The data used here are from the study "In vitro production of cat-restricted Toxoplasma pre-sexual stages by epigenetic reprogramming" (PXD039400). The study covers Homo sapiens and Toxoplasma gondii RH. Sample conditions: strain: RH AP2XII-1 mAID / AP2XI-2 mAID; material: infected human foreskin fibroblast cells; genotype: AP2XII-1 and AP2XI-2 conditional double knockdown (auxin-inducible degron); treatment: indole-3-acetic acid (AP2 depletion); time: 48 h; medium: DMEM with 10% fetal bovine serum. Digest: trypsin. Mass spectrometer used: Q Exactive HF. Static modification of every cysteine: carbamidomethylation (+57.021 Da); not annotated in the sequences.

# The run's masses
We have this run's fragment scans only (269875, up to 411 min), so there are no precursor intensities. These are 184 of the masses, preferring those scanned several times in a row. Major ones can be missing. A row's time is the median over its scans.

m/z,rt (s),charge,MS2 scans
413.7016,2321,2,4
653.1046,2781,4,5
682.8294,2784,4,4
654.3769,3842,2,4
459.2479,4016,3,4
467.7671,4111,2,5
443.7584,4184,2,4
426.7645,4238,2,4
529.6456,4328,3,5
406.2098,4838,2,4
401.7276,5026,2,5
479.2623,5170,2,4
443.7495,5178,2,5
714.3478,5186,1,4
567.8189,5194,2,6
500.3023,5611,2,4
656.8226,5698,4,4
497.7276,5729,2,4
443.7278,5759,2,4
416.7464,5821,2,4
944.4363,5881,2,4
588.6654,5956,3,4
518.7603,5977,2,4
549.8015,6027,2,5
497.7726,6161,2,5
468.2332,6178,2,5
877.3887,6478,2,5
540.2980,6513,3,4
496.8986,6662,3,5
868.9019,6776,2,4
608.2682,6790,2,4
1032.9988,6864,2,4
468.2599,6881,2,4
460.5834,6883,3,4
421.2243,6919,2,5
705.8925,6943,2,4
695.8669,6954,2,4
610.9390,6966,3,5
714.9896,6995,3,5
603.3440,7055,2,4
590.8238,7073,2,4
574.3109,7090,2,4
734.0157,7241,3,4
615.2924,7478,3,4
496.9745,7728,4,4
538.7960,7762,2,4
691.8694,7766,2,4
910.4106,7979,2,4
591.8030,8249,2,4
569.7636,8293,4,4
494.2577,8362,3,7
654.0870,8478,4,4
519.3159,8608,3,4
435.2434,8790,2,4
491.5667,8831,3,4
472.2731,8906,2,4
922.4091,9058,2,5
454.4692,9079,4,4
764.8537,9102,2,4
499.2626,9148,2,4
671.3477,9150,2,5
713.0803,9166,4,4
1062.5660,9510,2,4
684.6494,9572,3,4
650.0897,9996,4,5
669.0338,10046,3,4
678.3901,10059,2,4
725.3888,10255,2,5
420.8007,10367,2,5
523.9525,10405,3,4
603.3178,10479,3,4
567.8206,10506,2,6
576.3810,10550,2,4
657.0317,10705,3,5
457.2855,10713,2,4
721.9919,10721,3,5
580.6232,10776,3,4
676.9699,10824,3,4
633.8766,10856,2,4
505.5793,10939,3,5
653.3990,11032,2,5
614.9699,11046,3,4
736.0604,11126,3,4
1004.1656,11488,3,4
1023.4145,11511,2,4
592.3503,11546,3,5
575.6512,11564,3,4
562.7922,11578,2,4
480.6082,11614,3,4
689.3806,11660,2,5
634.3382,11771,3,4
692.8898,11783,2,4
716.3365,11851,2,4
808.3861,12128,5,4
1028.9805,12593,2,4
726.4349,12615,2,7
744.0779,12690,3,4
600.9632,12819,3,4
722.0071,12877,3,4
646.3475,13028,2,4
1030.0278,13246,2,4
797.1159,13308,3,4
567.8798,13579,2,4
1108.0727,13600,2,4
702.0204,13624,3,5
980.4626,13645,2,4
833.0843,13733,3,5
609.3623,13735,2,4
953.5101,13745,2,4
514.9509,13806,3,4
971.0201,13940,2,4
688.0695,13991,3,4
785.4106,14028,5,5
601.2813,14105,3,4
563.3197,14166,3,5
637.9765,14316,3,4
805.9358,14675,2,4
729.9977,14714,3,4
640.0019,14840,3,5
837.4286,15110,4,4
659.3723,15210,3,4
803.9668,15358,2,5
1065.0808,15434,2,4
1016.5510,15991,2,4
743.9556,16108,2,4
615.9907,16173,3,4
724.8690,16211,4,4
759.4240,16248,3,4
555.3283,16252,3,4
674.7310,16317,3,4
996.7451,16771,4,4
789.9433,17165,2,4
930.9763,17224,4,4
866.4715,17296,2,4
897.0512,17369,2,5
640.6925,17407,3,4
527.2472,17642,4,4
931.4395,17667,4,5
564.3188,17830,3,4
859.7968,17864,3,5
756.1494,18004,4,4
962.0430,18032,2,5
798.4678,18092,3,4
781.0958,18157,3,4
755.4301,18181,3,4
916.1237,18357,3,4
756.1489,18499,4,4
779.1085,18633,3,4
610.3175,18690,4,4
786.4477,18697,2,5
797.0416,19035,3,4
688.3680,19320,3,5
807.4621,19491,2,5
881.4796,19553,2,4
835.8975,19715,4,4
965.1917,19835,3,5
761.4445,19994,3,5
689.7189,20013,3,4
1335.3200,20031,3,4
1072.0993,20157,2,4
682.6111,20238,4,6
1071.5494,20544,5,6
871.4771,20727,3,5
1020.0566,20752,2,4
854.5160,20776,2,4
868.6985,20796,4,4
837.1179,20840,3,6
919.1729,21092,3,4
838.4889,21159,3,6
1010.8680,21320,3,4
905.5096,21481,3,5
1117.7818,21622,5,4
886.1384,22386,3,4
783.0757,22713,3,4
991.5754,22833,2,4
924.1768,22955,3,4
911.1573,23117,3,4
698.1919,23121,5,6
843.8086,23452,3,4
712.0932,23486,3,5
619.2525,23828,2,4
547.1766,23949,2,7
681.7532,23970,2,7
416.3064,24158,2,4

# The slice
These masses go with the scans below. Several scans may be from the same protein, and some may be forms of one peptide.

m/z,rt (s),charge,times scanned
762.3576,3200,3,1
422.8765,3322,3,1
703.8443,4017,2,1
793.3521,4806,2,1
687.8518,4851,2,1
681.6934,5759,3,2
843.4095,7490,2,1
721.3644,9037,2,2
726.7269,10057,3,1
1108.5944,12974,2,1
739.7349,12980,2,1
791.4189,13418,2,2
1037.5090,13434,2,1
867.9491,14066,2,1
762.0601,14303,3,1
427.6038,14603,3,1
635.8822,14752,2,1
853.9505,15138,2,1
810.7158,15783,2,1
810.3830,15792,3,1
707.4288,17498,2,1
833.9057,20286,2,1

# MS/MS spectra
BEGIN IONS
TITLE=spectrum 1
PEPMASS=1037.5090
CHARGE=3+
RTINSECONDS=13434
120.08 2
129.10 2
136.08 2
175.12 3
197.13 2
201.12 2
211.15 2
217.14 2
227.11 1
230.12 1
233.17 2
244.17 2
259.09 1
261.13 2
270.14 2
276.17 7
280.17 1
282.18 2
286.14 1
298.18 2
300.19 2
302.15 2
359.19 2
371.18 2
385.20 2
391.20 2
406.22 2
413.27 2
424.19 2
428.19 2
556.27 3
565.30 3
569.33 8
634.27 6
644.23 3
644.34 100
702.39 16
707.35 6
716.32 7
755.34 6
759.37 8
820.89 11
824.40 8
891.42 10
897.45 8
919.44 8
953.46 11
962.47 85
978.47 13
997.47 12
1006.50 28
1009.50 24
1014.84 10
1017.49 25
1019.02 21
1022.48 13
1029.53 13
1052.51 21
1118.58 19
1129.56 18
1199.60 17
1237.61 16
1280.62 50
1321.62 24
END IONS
Candidates, best first:
1. SSSDEPLSSLALPSVSQTSLDHLDPGVDTR - 0.90
Protein: Fcf2 pre-rRNA processing protein (TGRH88_008570, A0A7J6KEW2, Toxoplasma gondii)
Peak annotations:
175.12,y1
276.17,y2
391.20,y3
644.34,y6
759.37,y7
1009.50,y9
1237.61,y11
820.89,y15^2
962.47,y18^2
1019.02,y19^2
716.32,b7
371.18,y7-H2O^2
953.46,y18-H2O^2
201.12,int LS
211.15,int PL
227.11,int EP
230.12,int QT
280.17,int PLS-H2O
282.18,int ALP
298.18,int PLS
359.19,int SSLA
569.33,int PLSSLA

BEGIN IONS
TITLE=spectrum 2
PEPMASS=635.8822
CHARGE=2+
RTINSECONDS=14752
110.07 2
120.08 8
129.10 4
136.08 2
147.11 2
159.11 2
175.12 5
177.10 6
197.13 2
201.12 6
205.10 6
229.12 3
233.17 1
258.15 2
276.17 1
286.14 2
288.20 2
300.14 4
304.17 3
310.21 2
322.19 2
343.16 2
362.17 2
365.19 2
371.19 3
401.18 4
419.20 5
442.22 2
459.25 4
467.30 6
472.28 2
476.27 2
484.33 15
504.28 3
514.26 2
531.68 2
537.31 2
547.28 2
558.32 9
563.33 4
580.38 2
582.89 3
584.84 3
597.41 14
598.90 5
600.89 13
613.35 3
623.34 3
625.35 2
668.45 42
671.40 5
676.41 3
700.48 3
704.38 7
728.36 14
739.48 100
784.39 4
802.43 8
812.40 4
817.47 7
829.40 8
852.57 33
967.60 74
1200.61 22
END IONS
Candidates, best first:
1. GFVDIAALPVLR - 0.99
Protein: Uncharacterized protein (BN1205_098830, A0A125YM39, Toxoplasma gondii)
Peak annotations:
175.12,y1
288.20,y2
484.33,y4
597.41,y5
668.45,y6
739.48,y7
852.57,y8
967.60,y9
205.10,b2
304.17,b3
419.20,b4
467.30,y4-NH3
580.38,y5-NH3
401.18,b4-H2O
177.10,a2
276.17,a3
197.13,int PV
201.12,int DI-CO
229.12,int DI
310.21,int LPV
362.17,int FVD
371.19,int DIAA
120.08,F immonium

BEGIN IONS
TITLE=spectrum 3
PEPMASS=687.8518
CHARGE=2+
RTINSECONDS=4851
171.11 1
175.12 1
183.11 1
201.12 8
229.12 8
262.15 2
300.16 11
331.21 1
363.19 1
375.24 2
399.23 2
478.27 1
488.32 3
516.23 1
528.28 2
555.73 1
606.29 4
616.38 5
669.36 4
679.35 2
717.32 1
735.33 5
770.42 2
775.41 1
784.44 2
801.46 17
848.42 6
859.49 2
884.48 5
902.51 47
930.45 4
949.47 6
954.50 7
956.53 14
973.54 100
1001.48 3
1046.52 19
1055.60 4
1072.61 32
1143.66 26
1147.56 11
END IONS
Candidates, best first:
1. QVTPTIEGWSEK - 0.90
Protein: Thioredoxin-like protein TLP1 (TGVEG_270120, V4ZWI8, Toxoplasma gondii)
Peak annotations:
363.19,y3
606.29,y5
735.33,y6
848.42,y7
949.47,y8
1046.52,y9
1147.56,y10
717.32,y6-H2O
Probable co-eluting peptide: DIAVATNAQLISR [z=2] - y1 175.12, b2 229.12, y2 262.15, b3 300.16, y3 375.24, b4 399.23, y4 488.32, y5 616.38, y7 801.46, y8 902.51, y9 973.54, y10 1072.61, y11 1143.66

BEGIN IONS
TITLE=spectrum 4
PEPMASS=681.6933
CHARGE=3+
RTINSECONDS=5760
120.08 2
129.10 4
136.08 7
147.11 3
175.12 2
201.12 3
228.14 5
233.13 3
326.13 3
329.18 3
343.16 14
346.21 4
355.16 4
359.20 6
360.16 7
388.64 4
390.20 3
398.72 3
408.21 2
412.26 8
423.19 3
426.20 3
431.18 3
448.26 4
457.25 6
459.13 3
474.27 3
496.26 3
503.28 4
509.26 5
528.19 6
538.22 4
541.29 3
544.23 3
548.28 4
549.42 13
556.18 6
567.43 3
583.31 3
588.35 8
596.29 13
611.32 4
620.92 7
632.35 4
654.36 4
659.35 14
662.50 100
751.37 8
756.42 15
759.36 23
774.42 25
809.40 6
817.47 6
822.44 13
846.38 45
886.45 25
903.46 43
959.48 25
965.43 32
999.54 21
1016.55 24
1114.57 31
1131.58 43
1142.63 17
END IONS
Candidates, best first:
1. LKEALNSLSQLSYSTSSSK - 0.90
Protein: Ankycorbin (RAI14, Q9P0K7, Homo sapiens)
Peak annotations:
147.11,y1
408.21,y4
509.26,y5
596.29,y6
759.36,y7
846.38,y8
959.48,y9
756.42,b7
129.10,y1-H2O
390.20,y4-H2O
136.08,Y immonium

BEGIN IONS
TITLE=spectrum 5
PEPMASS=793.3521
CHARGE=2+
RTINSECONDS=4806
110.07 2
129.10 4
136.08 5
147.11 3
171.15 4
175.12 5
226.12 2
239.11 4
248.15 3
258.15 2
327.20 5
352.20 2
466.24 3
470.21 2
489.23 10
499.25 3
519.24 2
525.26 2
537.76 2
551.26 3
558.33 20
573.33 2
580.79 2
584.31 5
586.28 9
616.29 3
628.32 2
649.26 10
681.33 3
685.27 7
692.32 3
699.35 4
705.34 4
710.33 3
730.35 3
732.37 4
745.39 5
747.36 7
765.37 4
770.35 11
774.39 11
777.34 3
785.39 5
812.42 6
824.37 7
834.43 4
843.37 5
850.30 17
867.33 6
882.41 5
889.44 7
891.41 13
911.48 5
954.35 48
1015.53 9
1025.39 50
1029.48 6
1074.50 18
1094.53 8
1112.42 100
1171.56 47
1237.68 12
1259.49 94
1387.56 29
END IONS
Candidates, best first:
1. VVQFSASW(diox)CGPCR - 0.90
Protein: Thioredoxin-like protein TLP1 (TGVEG_270120, V4ZWI8, Toxoplasma gondii)
Peak annotations:
175.12,y1
489.23,y4
649.26,y5
867.33,y6
954.35,y7
1025.39,y8
1112.42,y9
1259.49,y10
1387.56,y11
327.20,b3
850.30,y6-NH3
685.27,y11-H2O^2
171.15,a2

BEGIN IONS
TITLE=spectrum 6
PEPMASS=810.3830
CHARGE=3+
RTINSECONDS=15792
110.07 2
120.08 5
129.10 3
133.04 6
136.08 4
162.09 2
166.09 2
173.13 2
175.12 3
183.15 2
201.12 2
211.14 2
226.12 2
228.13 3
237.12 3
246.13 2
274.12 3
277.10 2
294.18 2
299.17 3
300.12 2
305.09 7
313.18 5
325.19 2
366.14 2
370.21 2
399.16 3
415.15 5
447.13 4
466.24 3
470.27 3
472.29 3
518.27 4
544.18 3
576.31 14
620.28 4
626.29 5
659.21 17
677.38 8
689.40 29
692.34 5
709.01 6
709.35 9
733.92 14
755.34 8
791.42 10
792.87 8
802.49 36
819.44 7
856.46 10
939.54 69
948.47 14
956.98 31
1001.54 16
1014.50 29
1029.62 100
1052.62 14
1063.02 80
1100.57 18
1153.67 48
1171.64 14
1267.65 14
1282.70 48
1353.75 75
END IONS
Candidates, best first:
1. SGCPDSDEDIAETLHLINSISR - 0.99
Protein: Uncharacterized protein (BN1205_098830, A0A125YM39, Toxoplasma gondii)
Peak annotations:
175.12,y1
576.31,y5
689.40,y6
802.49,y7
939.54,y8
470.27,y8^2
1052.62,y9
1153.67,y10
1282.70,y11
1353.75,y12
677.38,y12^2
733.92,y13^2
791.42,y14^2
956.98,y17^2
1014.50,y18^2
1063.02,y19^2
305.09,b3
948.47,y17-NH3^2
277.10,a3
173.13,int SI-CO
201.12,int SI
300.12,int PDS
415.15,int PDSD
447.13,int DSDE
110.07,H immonium
133.04,C(cam) immonium
Probable co-eluting peptide: VQAAISIQGNM(ox)GAAVADALISHFK [z=3] - b2 228.13, y2 294.18, b3 299.17, b4 370.21, y4 518.27, y9 1001.54

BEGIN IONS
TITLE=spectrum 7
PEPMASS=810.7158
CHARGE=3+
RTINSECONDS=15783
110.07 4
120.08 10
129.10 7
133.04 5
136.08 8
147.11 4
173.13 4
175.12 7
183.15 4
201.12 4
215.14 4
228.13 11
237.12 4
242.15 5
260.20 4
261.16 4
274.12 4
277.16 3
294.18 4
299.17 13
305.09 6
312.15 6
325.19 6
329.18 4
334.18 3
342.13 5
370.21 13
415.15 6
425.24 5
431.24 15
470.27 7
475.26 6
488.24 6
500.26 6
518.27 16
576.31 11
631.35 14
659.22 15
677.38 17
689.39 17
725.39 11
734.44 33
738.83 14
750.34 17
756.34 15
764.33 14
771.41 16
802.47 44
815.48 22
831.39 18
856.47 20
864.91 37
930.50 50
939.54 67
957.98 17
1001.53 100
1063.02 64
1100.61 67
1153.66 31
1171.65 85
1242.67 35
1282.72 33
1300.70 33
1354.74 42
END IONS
Candidates, best first:
1. SGCPDSDEDIAETLHLINSISR at M+1 - 0.90
Protein: Uncharacterized protein (BN1205_098830, A0A125YM39, Toxoplasma gondii)
Peak annotations:
175.12,y1
576.31,y5
689.39,y6
802.47,y7
939.54,y8
470.27,y8^2
1153.66,y10
1282.72,y11
677.38,y12^2
1063.02,y19^2
305.09,b3
415.15,int PDSD
110.07,H immonium
133.04,C(cam) immonium

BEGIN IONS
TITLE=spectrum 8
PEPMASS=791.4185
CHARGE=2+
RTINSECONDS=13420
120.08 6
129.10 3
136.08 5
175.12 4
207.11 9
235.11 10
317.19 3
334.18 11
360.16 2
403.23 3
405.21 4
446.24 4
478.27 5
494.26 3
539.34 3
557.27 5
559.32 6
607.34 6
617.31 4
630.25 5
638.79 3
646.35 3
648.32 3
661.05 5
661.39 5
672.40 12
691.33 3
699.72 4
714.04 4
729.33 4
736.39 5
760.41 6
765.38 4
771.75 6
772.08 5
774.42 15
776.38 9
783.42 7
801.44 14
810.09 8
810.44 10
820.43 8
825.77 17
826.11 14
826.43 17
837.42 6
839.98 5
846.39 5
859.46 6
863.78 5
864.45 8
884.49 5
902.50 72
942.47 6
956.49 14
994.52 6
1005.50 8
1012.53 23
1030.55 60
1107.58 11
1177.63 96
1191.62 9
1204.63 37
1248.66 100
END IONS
Candidates, best first:
1. SFVAFQTEILEAAR - 0.99
Protein: Uncharacterized protein (BN1205_098830, A0A125YM39, Toxoplasma gondii)
Peak annotations:
175.12,y1
317.19,y3
446.24,y4
559.32,y5
672.40,y6
801.44,y7
902.50,y8
1030.55,y9
1177.63,y10
1248.66,y11
235.11,b2
334.18,b3
405.21,b4
884.49,y8-H2O
1012.53,y9-H2O
1005.50,b9-H2O
207.11,a2
120.08,F immonium

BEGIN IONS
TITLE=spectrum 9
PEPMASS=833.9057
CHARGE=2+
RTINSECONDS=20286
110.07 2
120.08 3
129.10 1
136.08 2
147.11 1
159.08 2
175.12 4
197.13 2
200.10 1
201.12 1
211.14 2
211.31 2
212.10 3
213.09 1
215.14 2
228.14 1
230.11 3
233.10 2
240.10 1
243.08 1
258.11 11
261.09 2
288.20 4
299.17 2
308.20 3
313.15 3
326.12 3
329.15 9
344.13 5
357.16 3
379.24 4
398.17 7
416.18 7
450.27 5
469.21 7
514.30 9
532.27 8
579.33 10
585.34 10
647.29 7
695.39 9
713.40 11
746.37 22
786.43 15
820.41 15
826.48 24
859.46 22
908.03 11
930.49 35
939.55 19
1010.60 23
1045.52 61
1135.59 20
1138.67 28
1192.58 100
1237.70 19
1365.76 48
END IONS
Candidates, best first:
1. EMTLFDAIVDEVER - 0.99
Protein: Uncharacterized protein (BN1205_098830, A0A125YM39, Toxoplasma gondii)
Peak annotations:
175.12,y1
532.27,y4
647.29,y5
746.37,y6
859.46,y7
930.49,y8
1045.52,y9
1192.58,y10
261.09,b2
243.08,b2-H2O
344.13,b3-H2O
233.10,a2
197.13,int TL-H2O
215.14,int TL
120.08,F immonium

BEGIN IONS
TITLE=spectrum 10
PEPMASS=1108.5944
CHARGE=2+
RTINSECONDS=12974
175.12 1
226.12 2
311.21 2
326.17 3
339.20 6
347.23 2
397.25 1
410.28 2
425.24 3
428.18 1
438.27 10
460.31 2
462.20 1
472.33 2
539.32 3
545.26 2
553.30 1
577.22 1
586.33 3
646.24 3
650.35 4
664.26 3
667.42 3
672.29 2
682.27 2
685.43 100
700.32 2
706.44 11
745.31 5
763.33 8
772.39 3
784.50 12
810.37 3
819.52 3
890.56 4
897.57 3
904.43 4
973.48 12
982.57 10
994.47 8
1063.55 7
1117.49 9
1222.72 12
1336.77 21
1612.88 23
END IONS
Candidates, best first:
1. AYTSDGSVVNIPDIVPGAIVTK - 0.90
Protein: Uncharacterized protein (BN1205_083740, B9PTK4, Toxoplasma gondii)
Peak annotations:
347.23,y3
460.31,y4
685.43,y7
784.50,y8
897.57,y9
1222.72,y12
1336.77,y13
682.27,b7
667.42,y7-H2O
577.22,b6-H2O
664.26,b7-H2O
763.33,b8-H2O
226.12,int PGA
326.17,int IPD
339.20,int PGAI
425.24,int PDIV
438.27,int PGAIV
539.32,int PGAIVT

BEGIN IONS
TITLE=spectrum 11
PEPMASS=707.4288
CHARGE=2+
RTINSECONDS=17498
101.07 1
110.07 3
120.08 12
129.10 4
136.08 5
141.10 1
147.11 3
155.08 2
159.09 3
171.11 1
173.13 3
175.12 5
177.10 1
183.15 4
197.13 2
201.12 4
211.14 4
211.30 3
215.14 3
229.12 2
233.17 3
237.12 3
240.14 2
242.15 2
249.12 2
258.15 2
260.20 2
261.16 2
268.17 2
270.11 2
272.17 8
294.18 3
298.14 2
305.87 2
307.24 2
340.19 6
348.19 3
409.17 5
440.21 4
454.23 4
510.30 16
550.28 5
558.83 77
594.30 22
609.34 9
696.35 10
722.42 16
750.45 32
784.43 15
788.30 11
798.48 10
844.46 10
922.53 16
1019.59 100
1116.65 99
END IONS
Candidates, best first:
1. LALPPSLLSYLAR - 0.99
Protein: Uncharacterized protein (BN1205_098830, A0A125YM39, Toxoplasma gondii)
Peak annotations:
175.12,y1
609.34,y5
722.42,y6
922.53,y8
1019.59,y9
510.30,y9^2
1116.65,y10
558.83,y10^2
173.13,int SL-CO
183.15,int LP-CO
201.12,int SL
211.14,int LP
348.19,int YLA
136.08,Y immonium

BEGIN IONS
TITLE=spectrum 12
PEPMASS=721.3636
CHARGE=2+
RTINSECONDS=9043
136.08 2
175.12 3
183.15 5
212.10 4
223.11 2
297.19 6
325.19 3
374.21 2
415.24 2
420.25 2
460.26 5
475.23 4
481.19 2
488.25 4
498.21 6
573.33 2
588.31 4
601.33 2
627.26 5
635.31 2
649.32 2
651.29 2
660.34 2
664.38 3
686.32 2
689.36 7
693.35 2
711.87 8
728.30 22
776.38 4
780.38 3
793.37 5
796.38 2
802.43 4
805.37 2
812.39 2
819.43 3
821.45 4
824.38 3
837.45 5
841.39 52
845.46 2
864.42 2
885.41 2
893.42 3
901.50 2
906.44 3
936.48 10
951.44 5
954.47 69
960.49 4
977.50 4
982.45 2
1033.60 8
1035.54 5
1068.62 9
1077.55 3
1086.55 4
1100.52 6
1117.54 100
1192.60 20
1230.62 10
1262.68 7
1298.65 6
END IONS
Candidates, best first:
1. GGPIYIITEYCR - 0.99
Protein: Platelet-derived growth factor receptor beta (PDGFRB, P09619, Homo sapiens)
Peak annotations:
175.12,y1
498.21,y3
627.26,y4
728.30,y5
841.39,y6
954.47,y7
1117.54,y8
1230.62,y9
212.10,b3
325.19,b4
488.25,b5
601.33,b6
481.19,y3-NH3
1100.52,y8-NH3
297.19,a4
460.26,a5
374.21,int PIY
136.08,Y immonium
Probable co-eluting peptide: QGEVGCGAAAGAVVDKFEEIR [z=3] - y5 693.35, y6 821.45, y7 936.48, y11 1262.68

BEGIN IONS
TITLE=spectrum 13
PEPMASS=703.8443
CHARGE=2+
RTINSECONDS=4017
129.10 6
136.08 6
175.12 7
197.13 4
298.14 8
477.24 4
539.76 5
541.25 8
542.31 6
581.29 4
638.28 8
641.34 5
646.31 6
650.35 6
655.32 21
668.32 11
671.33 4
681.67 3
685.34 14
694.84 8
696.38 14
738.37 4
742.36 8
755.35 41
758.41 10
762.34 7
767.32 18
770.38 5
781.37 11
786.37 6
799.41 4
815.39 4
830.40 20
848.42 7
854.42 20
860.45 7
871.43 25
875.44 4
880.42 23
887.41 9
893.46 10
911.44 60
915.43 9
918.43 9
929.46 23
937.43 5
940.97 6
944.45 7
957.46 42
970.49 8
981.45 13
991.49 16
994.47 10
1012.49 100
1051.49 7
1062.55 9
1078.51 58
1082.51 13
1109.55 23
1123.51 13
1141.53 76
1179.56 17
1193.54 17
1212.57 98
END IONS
Candidates, best first:
1. QVTPTIEGW(diox)SEK - 0.35
Protein: Thioredoxin-like protein TLP1 (TGVEG_270120, V4ZWI8, Toxoplasma gondii), if the peptide is right
Peak annotations:
638.28,y5
767.32,y6
880.42,y7
981.45,y8
1078.51,y9
539.76,y9^2
1179.56,y10
129.10,y1-H2O
694.84,precursor-H2O^2

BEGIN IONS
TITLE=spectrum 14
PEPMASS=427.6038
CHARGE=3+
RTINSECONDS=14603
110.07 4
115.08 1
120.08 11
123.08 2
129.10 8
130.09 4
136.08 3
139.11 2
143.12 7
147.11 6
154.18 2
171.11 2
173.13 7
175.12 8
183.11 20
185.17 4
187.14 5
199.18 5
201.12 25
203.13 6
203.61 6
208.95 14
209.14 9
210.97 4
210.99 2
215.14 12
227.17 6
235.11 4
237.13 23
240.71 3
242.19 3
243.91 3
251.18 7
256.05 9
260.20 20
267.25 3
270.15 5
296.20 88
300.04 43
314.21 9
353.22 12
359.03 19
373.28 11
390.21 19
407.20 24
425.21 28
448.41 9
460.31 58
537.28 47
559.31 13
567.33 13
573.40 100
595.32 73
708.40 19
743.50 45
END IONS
Candidates, best first:
1. HVSTLGLLSLLK - 0.99
Protein: Uncharacterized protein (BN1205_098830, A0A125YM39, Toxoplasma gondii)
Peak annotations:
147.11,y1
260.20,y2
373.28,y3
187.14,y3^2
460.31,y4
573.40,y5
743.50,y7
237.13,b2
425.21,b4
595.32,b6
708.40,b7
129.10,y1-H2O
130.09,y1-NH3
242.19,y2-H2O
407.20,b4-H2O
209.14,a2
143.12,int LG-CO
171.11,int LG
173.13,int LS-CO
183.11,int LS-H2O
199.18,int LL-CO
201.12,int LS
215.14,int TL
227.17,int LL
296.20,int LLS-H2O
314.21,int LLS
110.07,H immonium

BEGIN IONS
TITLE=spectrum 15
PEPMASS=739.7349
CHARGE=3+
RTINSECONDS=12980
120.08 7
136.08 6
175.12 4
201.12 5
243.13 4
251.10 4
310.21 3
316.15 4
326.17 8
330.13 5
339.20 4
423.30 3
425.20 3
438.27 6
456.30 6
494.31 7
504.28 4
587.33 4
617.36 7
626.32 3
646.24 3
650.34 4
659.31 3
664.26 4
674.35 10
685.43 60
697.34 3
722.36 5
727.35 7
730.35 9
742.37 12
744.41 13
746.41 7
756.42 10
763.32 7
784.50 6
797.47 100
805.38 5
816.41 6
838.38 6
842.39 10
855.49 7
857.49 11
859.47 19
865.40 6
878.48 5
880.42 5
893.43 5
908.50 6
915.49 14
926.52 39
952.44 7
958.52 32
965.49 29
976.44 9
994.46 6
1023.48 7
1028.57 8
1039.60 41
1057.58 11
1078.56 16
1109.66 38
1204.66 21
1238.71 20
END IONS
Candidates, best first:
1. AYTSDGSVVNIPDIVPGAIVTK at M+1 - 0.60
Protein: Uncharacterized protein (BN1205_083740, B9PTK4, Toxoplasma gondii), if the peptide is right
Peak annotations:
685.43,y7
784.50,y8
1109.66,y11
880.42,b9
994.46,b10
664.26,b7-H2O
976.44,b10-H2O
136.08,Y immonium

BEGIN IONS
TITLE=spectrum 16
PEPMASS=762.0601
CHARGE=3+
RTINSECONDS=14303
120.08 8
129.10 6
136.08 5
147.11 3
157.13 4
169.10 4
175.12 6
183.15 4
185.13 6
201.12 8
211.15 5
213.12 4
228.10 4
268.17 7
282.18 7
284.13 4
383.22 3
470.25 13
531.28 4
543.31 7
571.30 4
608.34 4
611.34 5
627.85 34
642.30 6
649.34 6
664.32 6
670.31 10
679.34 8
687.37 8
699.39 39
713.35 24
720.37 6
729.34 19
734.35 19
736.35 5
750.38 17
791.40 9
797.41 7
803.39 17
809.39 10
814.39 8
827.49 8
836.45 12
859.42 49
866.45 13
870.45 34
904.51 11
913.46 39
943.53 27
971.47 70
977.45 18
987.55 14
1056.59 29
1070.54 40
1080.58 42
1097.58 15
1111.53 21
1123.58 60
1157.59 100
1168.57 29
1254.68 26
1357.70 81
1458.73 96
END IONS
Candidates, best first:
1. LASSADPALTSLSVLECVSHAR - 0.99
Protein: Fcf2 pre-rRNA processing protein (TGRH88_008570, A0A7J6KEW2, Toxoplasma gondii)
Peak annotations:
175.12,y1
470.25,y4
729.34,y6
971.47,y8
1070.54,y9
1157.59,y10
1357.70,y12
679.34,y12^2
1458.73,y13
870.45,y16^2
185.13,b2
642.30,b7
713.35,b8
157.13,a2
169.10,int PA
201.12,int SL
282.18,int PAL
284.13,int ADP

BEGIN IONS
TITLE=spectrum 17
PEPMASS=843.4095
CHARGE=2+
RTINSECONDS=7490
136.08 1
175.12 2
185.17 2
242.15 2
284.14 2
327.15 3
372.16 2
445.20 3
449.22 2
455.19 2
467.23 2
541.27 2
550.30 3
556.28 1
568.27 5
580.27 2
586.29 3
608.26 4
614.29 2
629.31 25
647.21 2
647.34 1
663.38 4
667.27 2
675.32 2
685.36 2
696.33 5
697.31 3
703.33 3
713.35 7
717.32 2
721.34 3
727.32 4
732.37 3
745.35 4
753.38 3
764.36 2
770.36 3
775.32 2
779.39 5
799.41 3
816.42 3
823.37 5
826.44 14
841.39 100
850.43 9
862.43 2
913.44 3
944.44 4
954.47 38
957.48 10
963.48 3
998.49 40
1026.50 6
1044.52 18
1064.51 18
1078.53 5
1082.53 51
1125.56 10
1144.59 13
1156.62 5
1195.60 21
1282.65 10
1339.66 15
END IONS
Candidates, best first:
1. TGTSGSIQIPDSFYGR - 0.99
Protein: Uncharacterized protein (BN1205_083740, B9PTK4, Toxoplasma gondii)
Peak annotations:
175.12,y1
629.31,y5
841.39,y7
954.47,y8
1082.53,y9
1282.65,y11
1339.66,y12
823.37,y7-H2O
1064.51,y9-H2O
586.29,b7-H2O
242.15,int IQ
455.19,int SFYG
136.08,Y immonium

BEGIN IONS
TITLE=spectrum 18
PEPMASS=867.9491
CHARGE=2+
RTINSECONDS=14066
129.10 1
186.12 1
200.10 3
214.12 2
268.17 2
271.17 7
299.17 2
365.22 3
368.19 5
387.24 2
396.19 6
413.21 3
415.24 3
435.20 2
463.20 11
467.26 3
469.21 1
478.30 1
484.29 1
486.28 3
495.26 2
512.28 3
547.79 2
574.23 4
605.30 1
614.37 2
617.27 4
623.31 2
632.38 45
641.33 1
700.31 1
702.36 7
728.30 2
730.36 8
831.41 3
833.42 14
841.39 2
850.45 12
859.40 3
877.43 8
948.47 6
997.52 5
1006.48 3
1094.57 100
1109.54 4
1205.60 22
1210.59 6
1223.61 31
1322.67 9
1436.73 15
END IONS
Candidates, best first:
1. AAGVNVEPFW(diox)PGLFAK - 0.90
Protein: Large ribosomal subunit protein P1 (RPLP1, P05386, Homo sapiens)
Peak annotations:
365.22,y3
478.30,y4
632.38,y6
850.45,y7
997.52,y8
1094.57,y9
547.79,y9^2
1223.61,y10
1322.67,y11
1436.73,y12
200.10,b3
299.17,b4
413.21,b5
512.28,b6
641.33,b7
129.10,y1-H2O
833.42,y7-NH3
1205.60,y10-H2O
396.19,b5-NH3
495.26,b6-NH3
484.29,a6
186.12,int VN-CO
214.12,int VN
268.17,int PGL
415.24,int PGLF
463.20,int PFW(diox)
617.27,int PFW(diox)PG
730.36,int PFW(diox)PGL

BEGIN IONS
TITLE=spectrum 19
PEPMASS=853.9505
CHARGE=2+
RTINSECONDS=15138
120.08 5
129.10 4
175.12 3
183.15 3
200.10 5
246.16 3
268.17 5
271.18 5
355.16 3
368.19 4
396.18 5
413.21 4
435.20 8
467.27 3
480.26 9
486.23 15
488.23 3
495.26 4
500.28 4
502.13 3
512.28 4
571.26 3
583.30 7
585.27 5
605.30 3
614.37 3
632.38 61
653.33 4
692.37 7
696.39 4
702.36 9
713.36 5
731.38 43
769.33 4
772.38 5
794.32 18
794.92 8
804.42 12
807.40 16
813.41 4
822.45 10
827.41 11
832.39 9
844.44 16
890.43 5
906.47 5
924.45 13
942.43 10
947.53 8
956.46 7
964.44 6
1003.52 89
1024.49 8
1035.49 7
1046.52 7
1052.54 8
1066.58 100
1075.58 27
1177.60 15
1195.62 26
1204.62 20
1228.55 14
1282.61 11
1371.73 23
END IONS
Candidates, best first:
1. AAGVNVEPFW(kyn)PGLFAK - 0.40
Protein: Large ribosomal subunit protein P1 (RPLP1, P05386, Homo sapiens), if the peptide is right
Peak annotations:
632.38,y6
822.45,y7
1066.58,y9
1195.62,y10
200.10,b3
413.21,b5
512.28,b6
129.10,y1-H2O
1177.60,y10-H2O
396.18,b5-NH3
495.26,b6-NH3
268.17,int PGL
435.20,int PFW(kyn)
702.36,int PFW(kyn)PGL
120.08,F immonium

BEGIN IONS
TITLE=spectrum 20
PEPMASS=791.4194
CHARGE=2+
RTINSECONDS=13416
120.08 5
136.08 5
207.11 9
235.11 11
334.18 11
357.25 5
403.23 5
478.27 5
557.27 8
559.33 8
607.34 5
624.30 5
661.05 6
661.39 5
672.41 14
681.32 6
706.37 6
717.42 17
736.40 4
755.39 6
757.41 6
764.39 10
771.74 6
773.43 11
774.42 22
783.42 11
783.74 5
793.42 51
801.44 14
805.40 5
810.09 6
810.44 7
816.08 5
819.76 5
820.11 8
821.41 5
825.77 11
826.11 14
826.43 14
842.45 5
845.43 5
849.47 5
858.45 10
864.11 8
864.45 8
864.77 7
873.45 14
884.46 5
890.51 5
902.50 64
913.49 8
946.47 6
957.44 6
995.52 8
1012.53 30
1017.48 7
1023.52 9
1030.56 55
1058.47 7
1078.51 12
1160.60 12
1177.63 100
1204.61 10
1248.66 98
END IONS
Same precursor as scan 8 and at about the same time. Recurring here: that scan's b3, y5, y6, y7, y8, y9, y10 and y11.
Candidates, best first:
1. SFVAFQTEILEAAR - 0.99
Protein: Uncharacterized protein (BN1205_098830, A0A125YM39, Toxoplasma gondii)
Peak annotations:
559.33,y5
672.41,y6
801.44,y7
902.50,y8
1030.56,y9
1177.63,y10
1248.66,y11
235.11,b2
334.18,b3
1023.52,b9
1160.60,y10-NH3
207.11,a2
995.52,a9
120.08,F immonium

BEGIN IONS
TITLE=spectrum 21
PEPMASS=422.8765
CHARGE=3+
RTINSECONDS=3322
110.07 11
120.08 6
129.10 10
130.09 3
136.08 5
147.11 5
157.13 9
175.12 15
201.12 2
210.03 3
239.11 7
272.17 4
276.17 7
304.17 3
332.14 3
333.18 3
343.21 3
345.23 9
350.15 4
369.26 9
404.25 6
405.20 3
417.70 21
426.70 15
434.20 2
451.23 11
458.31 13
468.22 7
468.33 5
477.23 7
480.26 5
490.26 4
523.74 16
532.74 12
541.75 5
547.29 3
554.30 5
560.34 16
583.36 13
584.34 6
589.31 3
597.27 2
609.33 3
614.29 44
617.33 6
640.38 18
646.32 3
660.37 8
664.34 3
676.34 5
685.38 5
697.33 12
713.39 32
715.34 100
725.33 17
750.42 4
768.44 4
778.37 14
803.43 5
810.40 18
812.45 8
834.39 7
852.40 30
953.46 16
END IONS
Candidates, best first: no peptide assigned

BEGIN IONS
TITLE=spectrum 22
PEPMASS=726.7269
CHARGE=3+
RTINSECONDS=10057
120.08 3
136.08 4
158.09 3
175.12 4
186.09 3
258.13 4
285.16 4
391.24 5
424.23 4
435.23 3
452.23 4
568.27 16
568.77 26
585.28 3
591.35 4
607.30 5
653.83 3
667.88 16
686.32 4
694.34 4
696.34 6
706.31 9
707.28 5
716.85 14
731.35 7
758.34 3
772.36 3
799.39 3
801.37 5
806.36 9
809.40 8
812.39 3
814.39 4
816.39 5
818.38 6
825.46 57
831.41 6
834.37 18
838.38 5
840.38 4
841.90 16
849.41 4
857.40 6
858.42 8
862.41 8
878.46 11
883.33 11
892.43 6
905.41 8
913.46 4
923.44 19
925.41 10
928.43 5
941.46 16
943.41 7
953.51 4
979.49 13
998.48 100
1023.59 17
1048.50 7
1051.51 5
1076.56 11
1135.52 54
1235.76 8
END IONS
Candidates, best first:
1. NAVGQDTQEVIVVPHSLPFK - 0.90
Protein: Platelet-derived growth factor receptor beta (PDGFRB, P09619, Homo sapiens)
Peak annotations:
391.24,y3
591.35,y5
825.46,y7
1023.59,y9
1235.76,y11
186.09,b2
285.16,b3
686.32,b7
943.41,b9
452.23,b5-H2O
925.41,b9-H2O
158.09,a2
120.08,F immonium

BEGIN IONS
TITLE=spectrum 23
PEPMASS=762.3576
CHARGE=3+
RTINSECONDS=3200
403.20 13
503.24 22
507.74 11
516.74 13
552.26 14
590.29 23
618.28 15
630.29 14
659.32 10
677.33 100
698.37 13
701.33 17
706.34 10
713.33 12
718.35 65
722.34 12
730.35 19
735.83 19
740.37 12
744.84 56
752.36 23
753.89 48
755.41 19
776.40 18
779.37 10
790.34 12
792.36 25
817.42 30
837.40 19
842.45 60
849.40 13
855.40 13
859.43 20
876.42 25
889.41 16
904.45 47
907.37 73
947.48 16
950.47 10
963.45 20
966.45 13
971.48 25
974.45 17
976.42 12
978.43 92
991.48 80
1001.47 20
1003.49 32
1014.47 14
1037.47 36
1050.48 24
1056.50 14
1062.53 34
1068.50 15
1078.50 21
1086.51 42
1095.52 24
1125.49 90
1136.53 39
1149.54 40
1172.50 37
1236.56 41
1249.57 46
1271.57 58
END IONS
Candidates, best first:
1. GDPPSLSHDAASSASSVQEQASR at M+1 - 0.90
Protein: Uncharacterized protein (BN1205_098830, A0A125YM39, Toxoplasma gondii)
Peak annotations:
590.29,y5
718.35,y6
817.42,y7
904.45,y8
991.48,y9
1062.53,y10
1149.54,y11
1236.56,y12
1056.50,y21^2
976.42,b20^2
701.33,y6-NH3
974.45,y9-NH3

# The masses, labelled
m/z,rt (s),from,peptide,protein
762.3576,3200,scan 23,GDPPSLSHDAASSASSVQEQASR at M+1,Uncharacterized protein (A0A125YM39)
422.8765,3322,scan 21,unknown,-
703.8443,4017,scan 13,QVTPTIEGW(diox)SEK (only a guess),"Thioredoxin-like protein TLP1 (V4ZWI8), if the peptide is right"
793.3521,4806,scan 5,VVQFSASW(diox)CGPCR,Thioredoxin-like protein TLP1 (V4ZWI8)
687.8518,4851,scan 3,QVTPTIEGWSEK,Thioredoxin-like protein TLP1 (V4ZWI8)
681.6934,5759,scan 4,LKEALNSLSQLSYSTSSSK,RAI14
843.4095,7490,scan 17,TGTSGSIQIPDSFYGR,Uncharacterized protein (B9PTK4)
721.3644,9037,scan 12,GGPIYIITEYCR,PDGFRB
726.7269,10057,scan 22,NAVGQDTQEVIVVPHSLPFK,PDGFRB
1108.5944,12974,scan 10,AYTSDGSVVNIPDIVPGAIVTK,Uncharacterized protein (B9PTK4)
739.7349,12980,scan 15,AYTSDGSVVNIPDIVPGAIVTK at M+1 (uncertain),"Uncharacterized protein (B9PTK4), if the peptide is right"
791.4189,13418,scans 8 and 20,SFVAFQTEILEAAR,Uncharacterized protein (A0A125YM39)
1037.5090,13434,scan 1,SSSDEPLSSLALPSVSQTSLDHLDPGVDTR,Fcf2 pre-rRNA processing protein (A0A7J6KEW2)
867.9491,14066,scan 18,AAGVNVEPFW(diox)PGLFAK,RPLP1
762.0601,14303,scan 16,LASSADPALTSLSVLECVSHAR,Fcf2 pre-rRNA processing protein (A0A7J6KEW2)
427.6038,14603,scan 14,HVSTLGLLSLLK,Uncharacterized protein (A0A125YM39)
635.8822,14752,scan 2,GFVDIAALPVLR,Uncharacterized protein (A0A125YM39)
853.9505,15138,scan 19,AAGVNVEPFW(kyn)PGLFAK (only a guess),"RPLP1, if the peptide is right"
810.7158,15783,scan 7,SGCPDSDEDIAETLHLINSISR at M+1,Uncharacterized protein (A0A125YM39)
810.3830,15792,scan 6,SGCPDSDEDIAETLHLINSISR,Uncharacterized protein (A0A125YM39)
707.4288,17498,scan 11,LALPPSLLSYLAR,Uncharacterized protein (A0A125YM39)
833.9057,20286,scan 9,EMTLFDAIVDEVER,Uncharacterized protein (A0A125YM39)

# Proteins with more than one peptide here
- Scans 1 and 16: 2 peptides of Fcf2 pre-rRNA processing protein (TGRH88_008570, A0A7J6KEW2, Toxoplasma gondii). These scans cover residues 93-144 of its 454 residues.
- Scans 2, 6, 7, 8, 9, 11, 14, 20 and 23: 7 peptides of Uncharacterized protein (BN1205_098830, A0A125YM39, Toxoplasma gondii). These scans cover residues 139-161, 272-296, 400-411, 612-625, 1028-1041 and 1362-1383 of its 1480 residues.
- Scans 3 and 5: 2 peptides of Thioredoxin-like protein TLP1 (TGVEG_270120, V4ZWI8, Toxoplasma gondii). These scans cover residues 160-184 of its 244 residues. Scan 13 may belong here too.
- Scans 10 and 17: 2 peptides of Uncharacterized protein (BN1205_083740, B9PTK4, Toxoplasma gondii). These scans cover residues 93-130 of its 189 residues. Scan 15 may belong here too.
- Scans 12 and 22: 2 peptides of Platelet-derived growth factor receptor beta (PDGFRB, P09619, Homo sapiens). These scans cover residues 512-531 and 674-685 of its 1106 residues.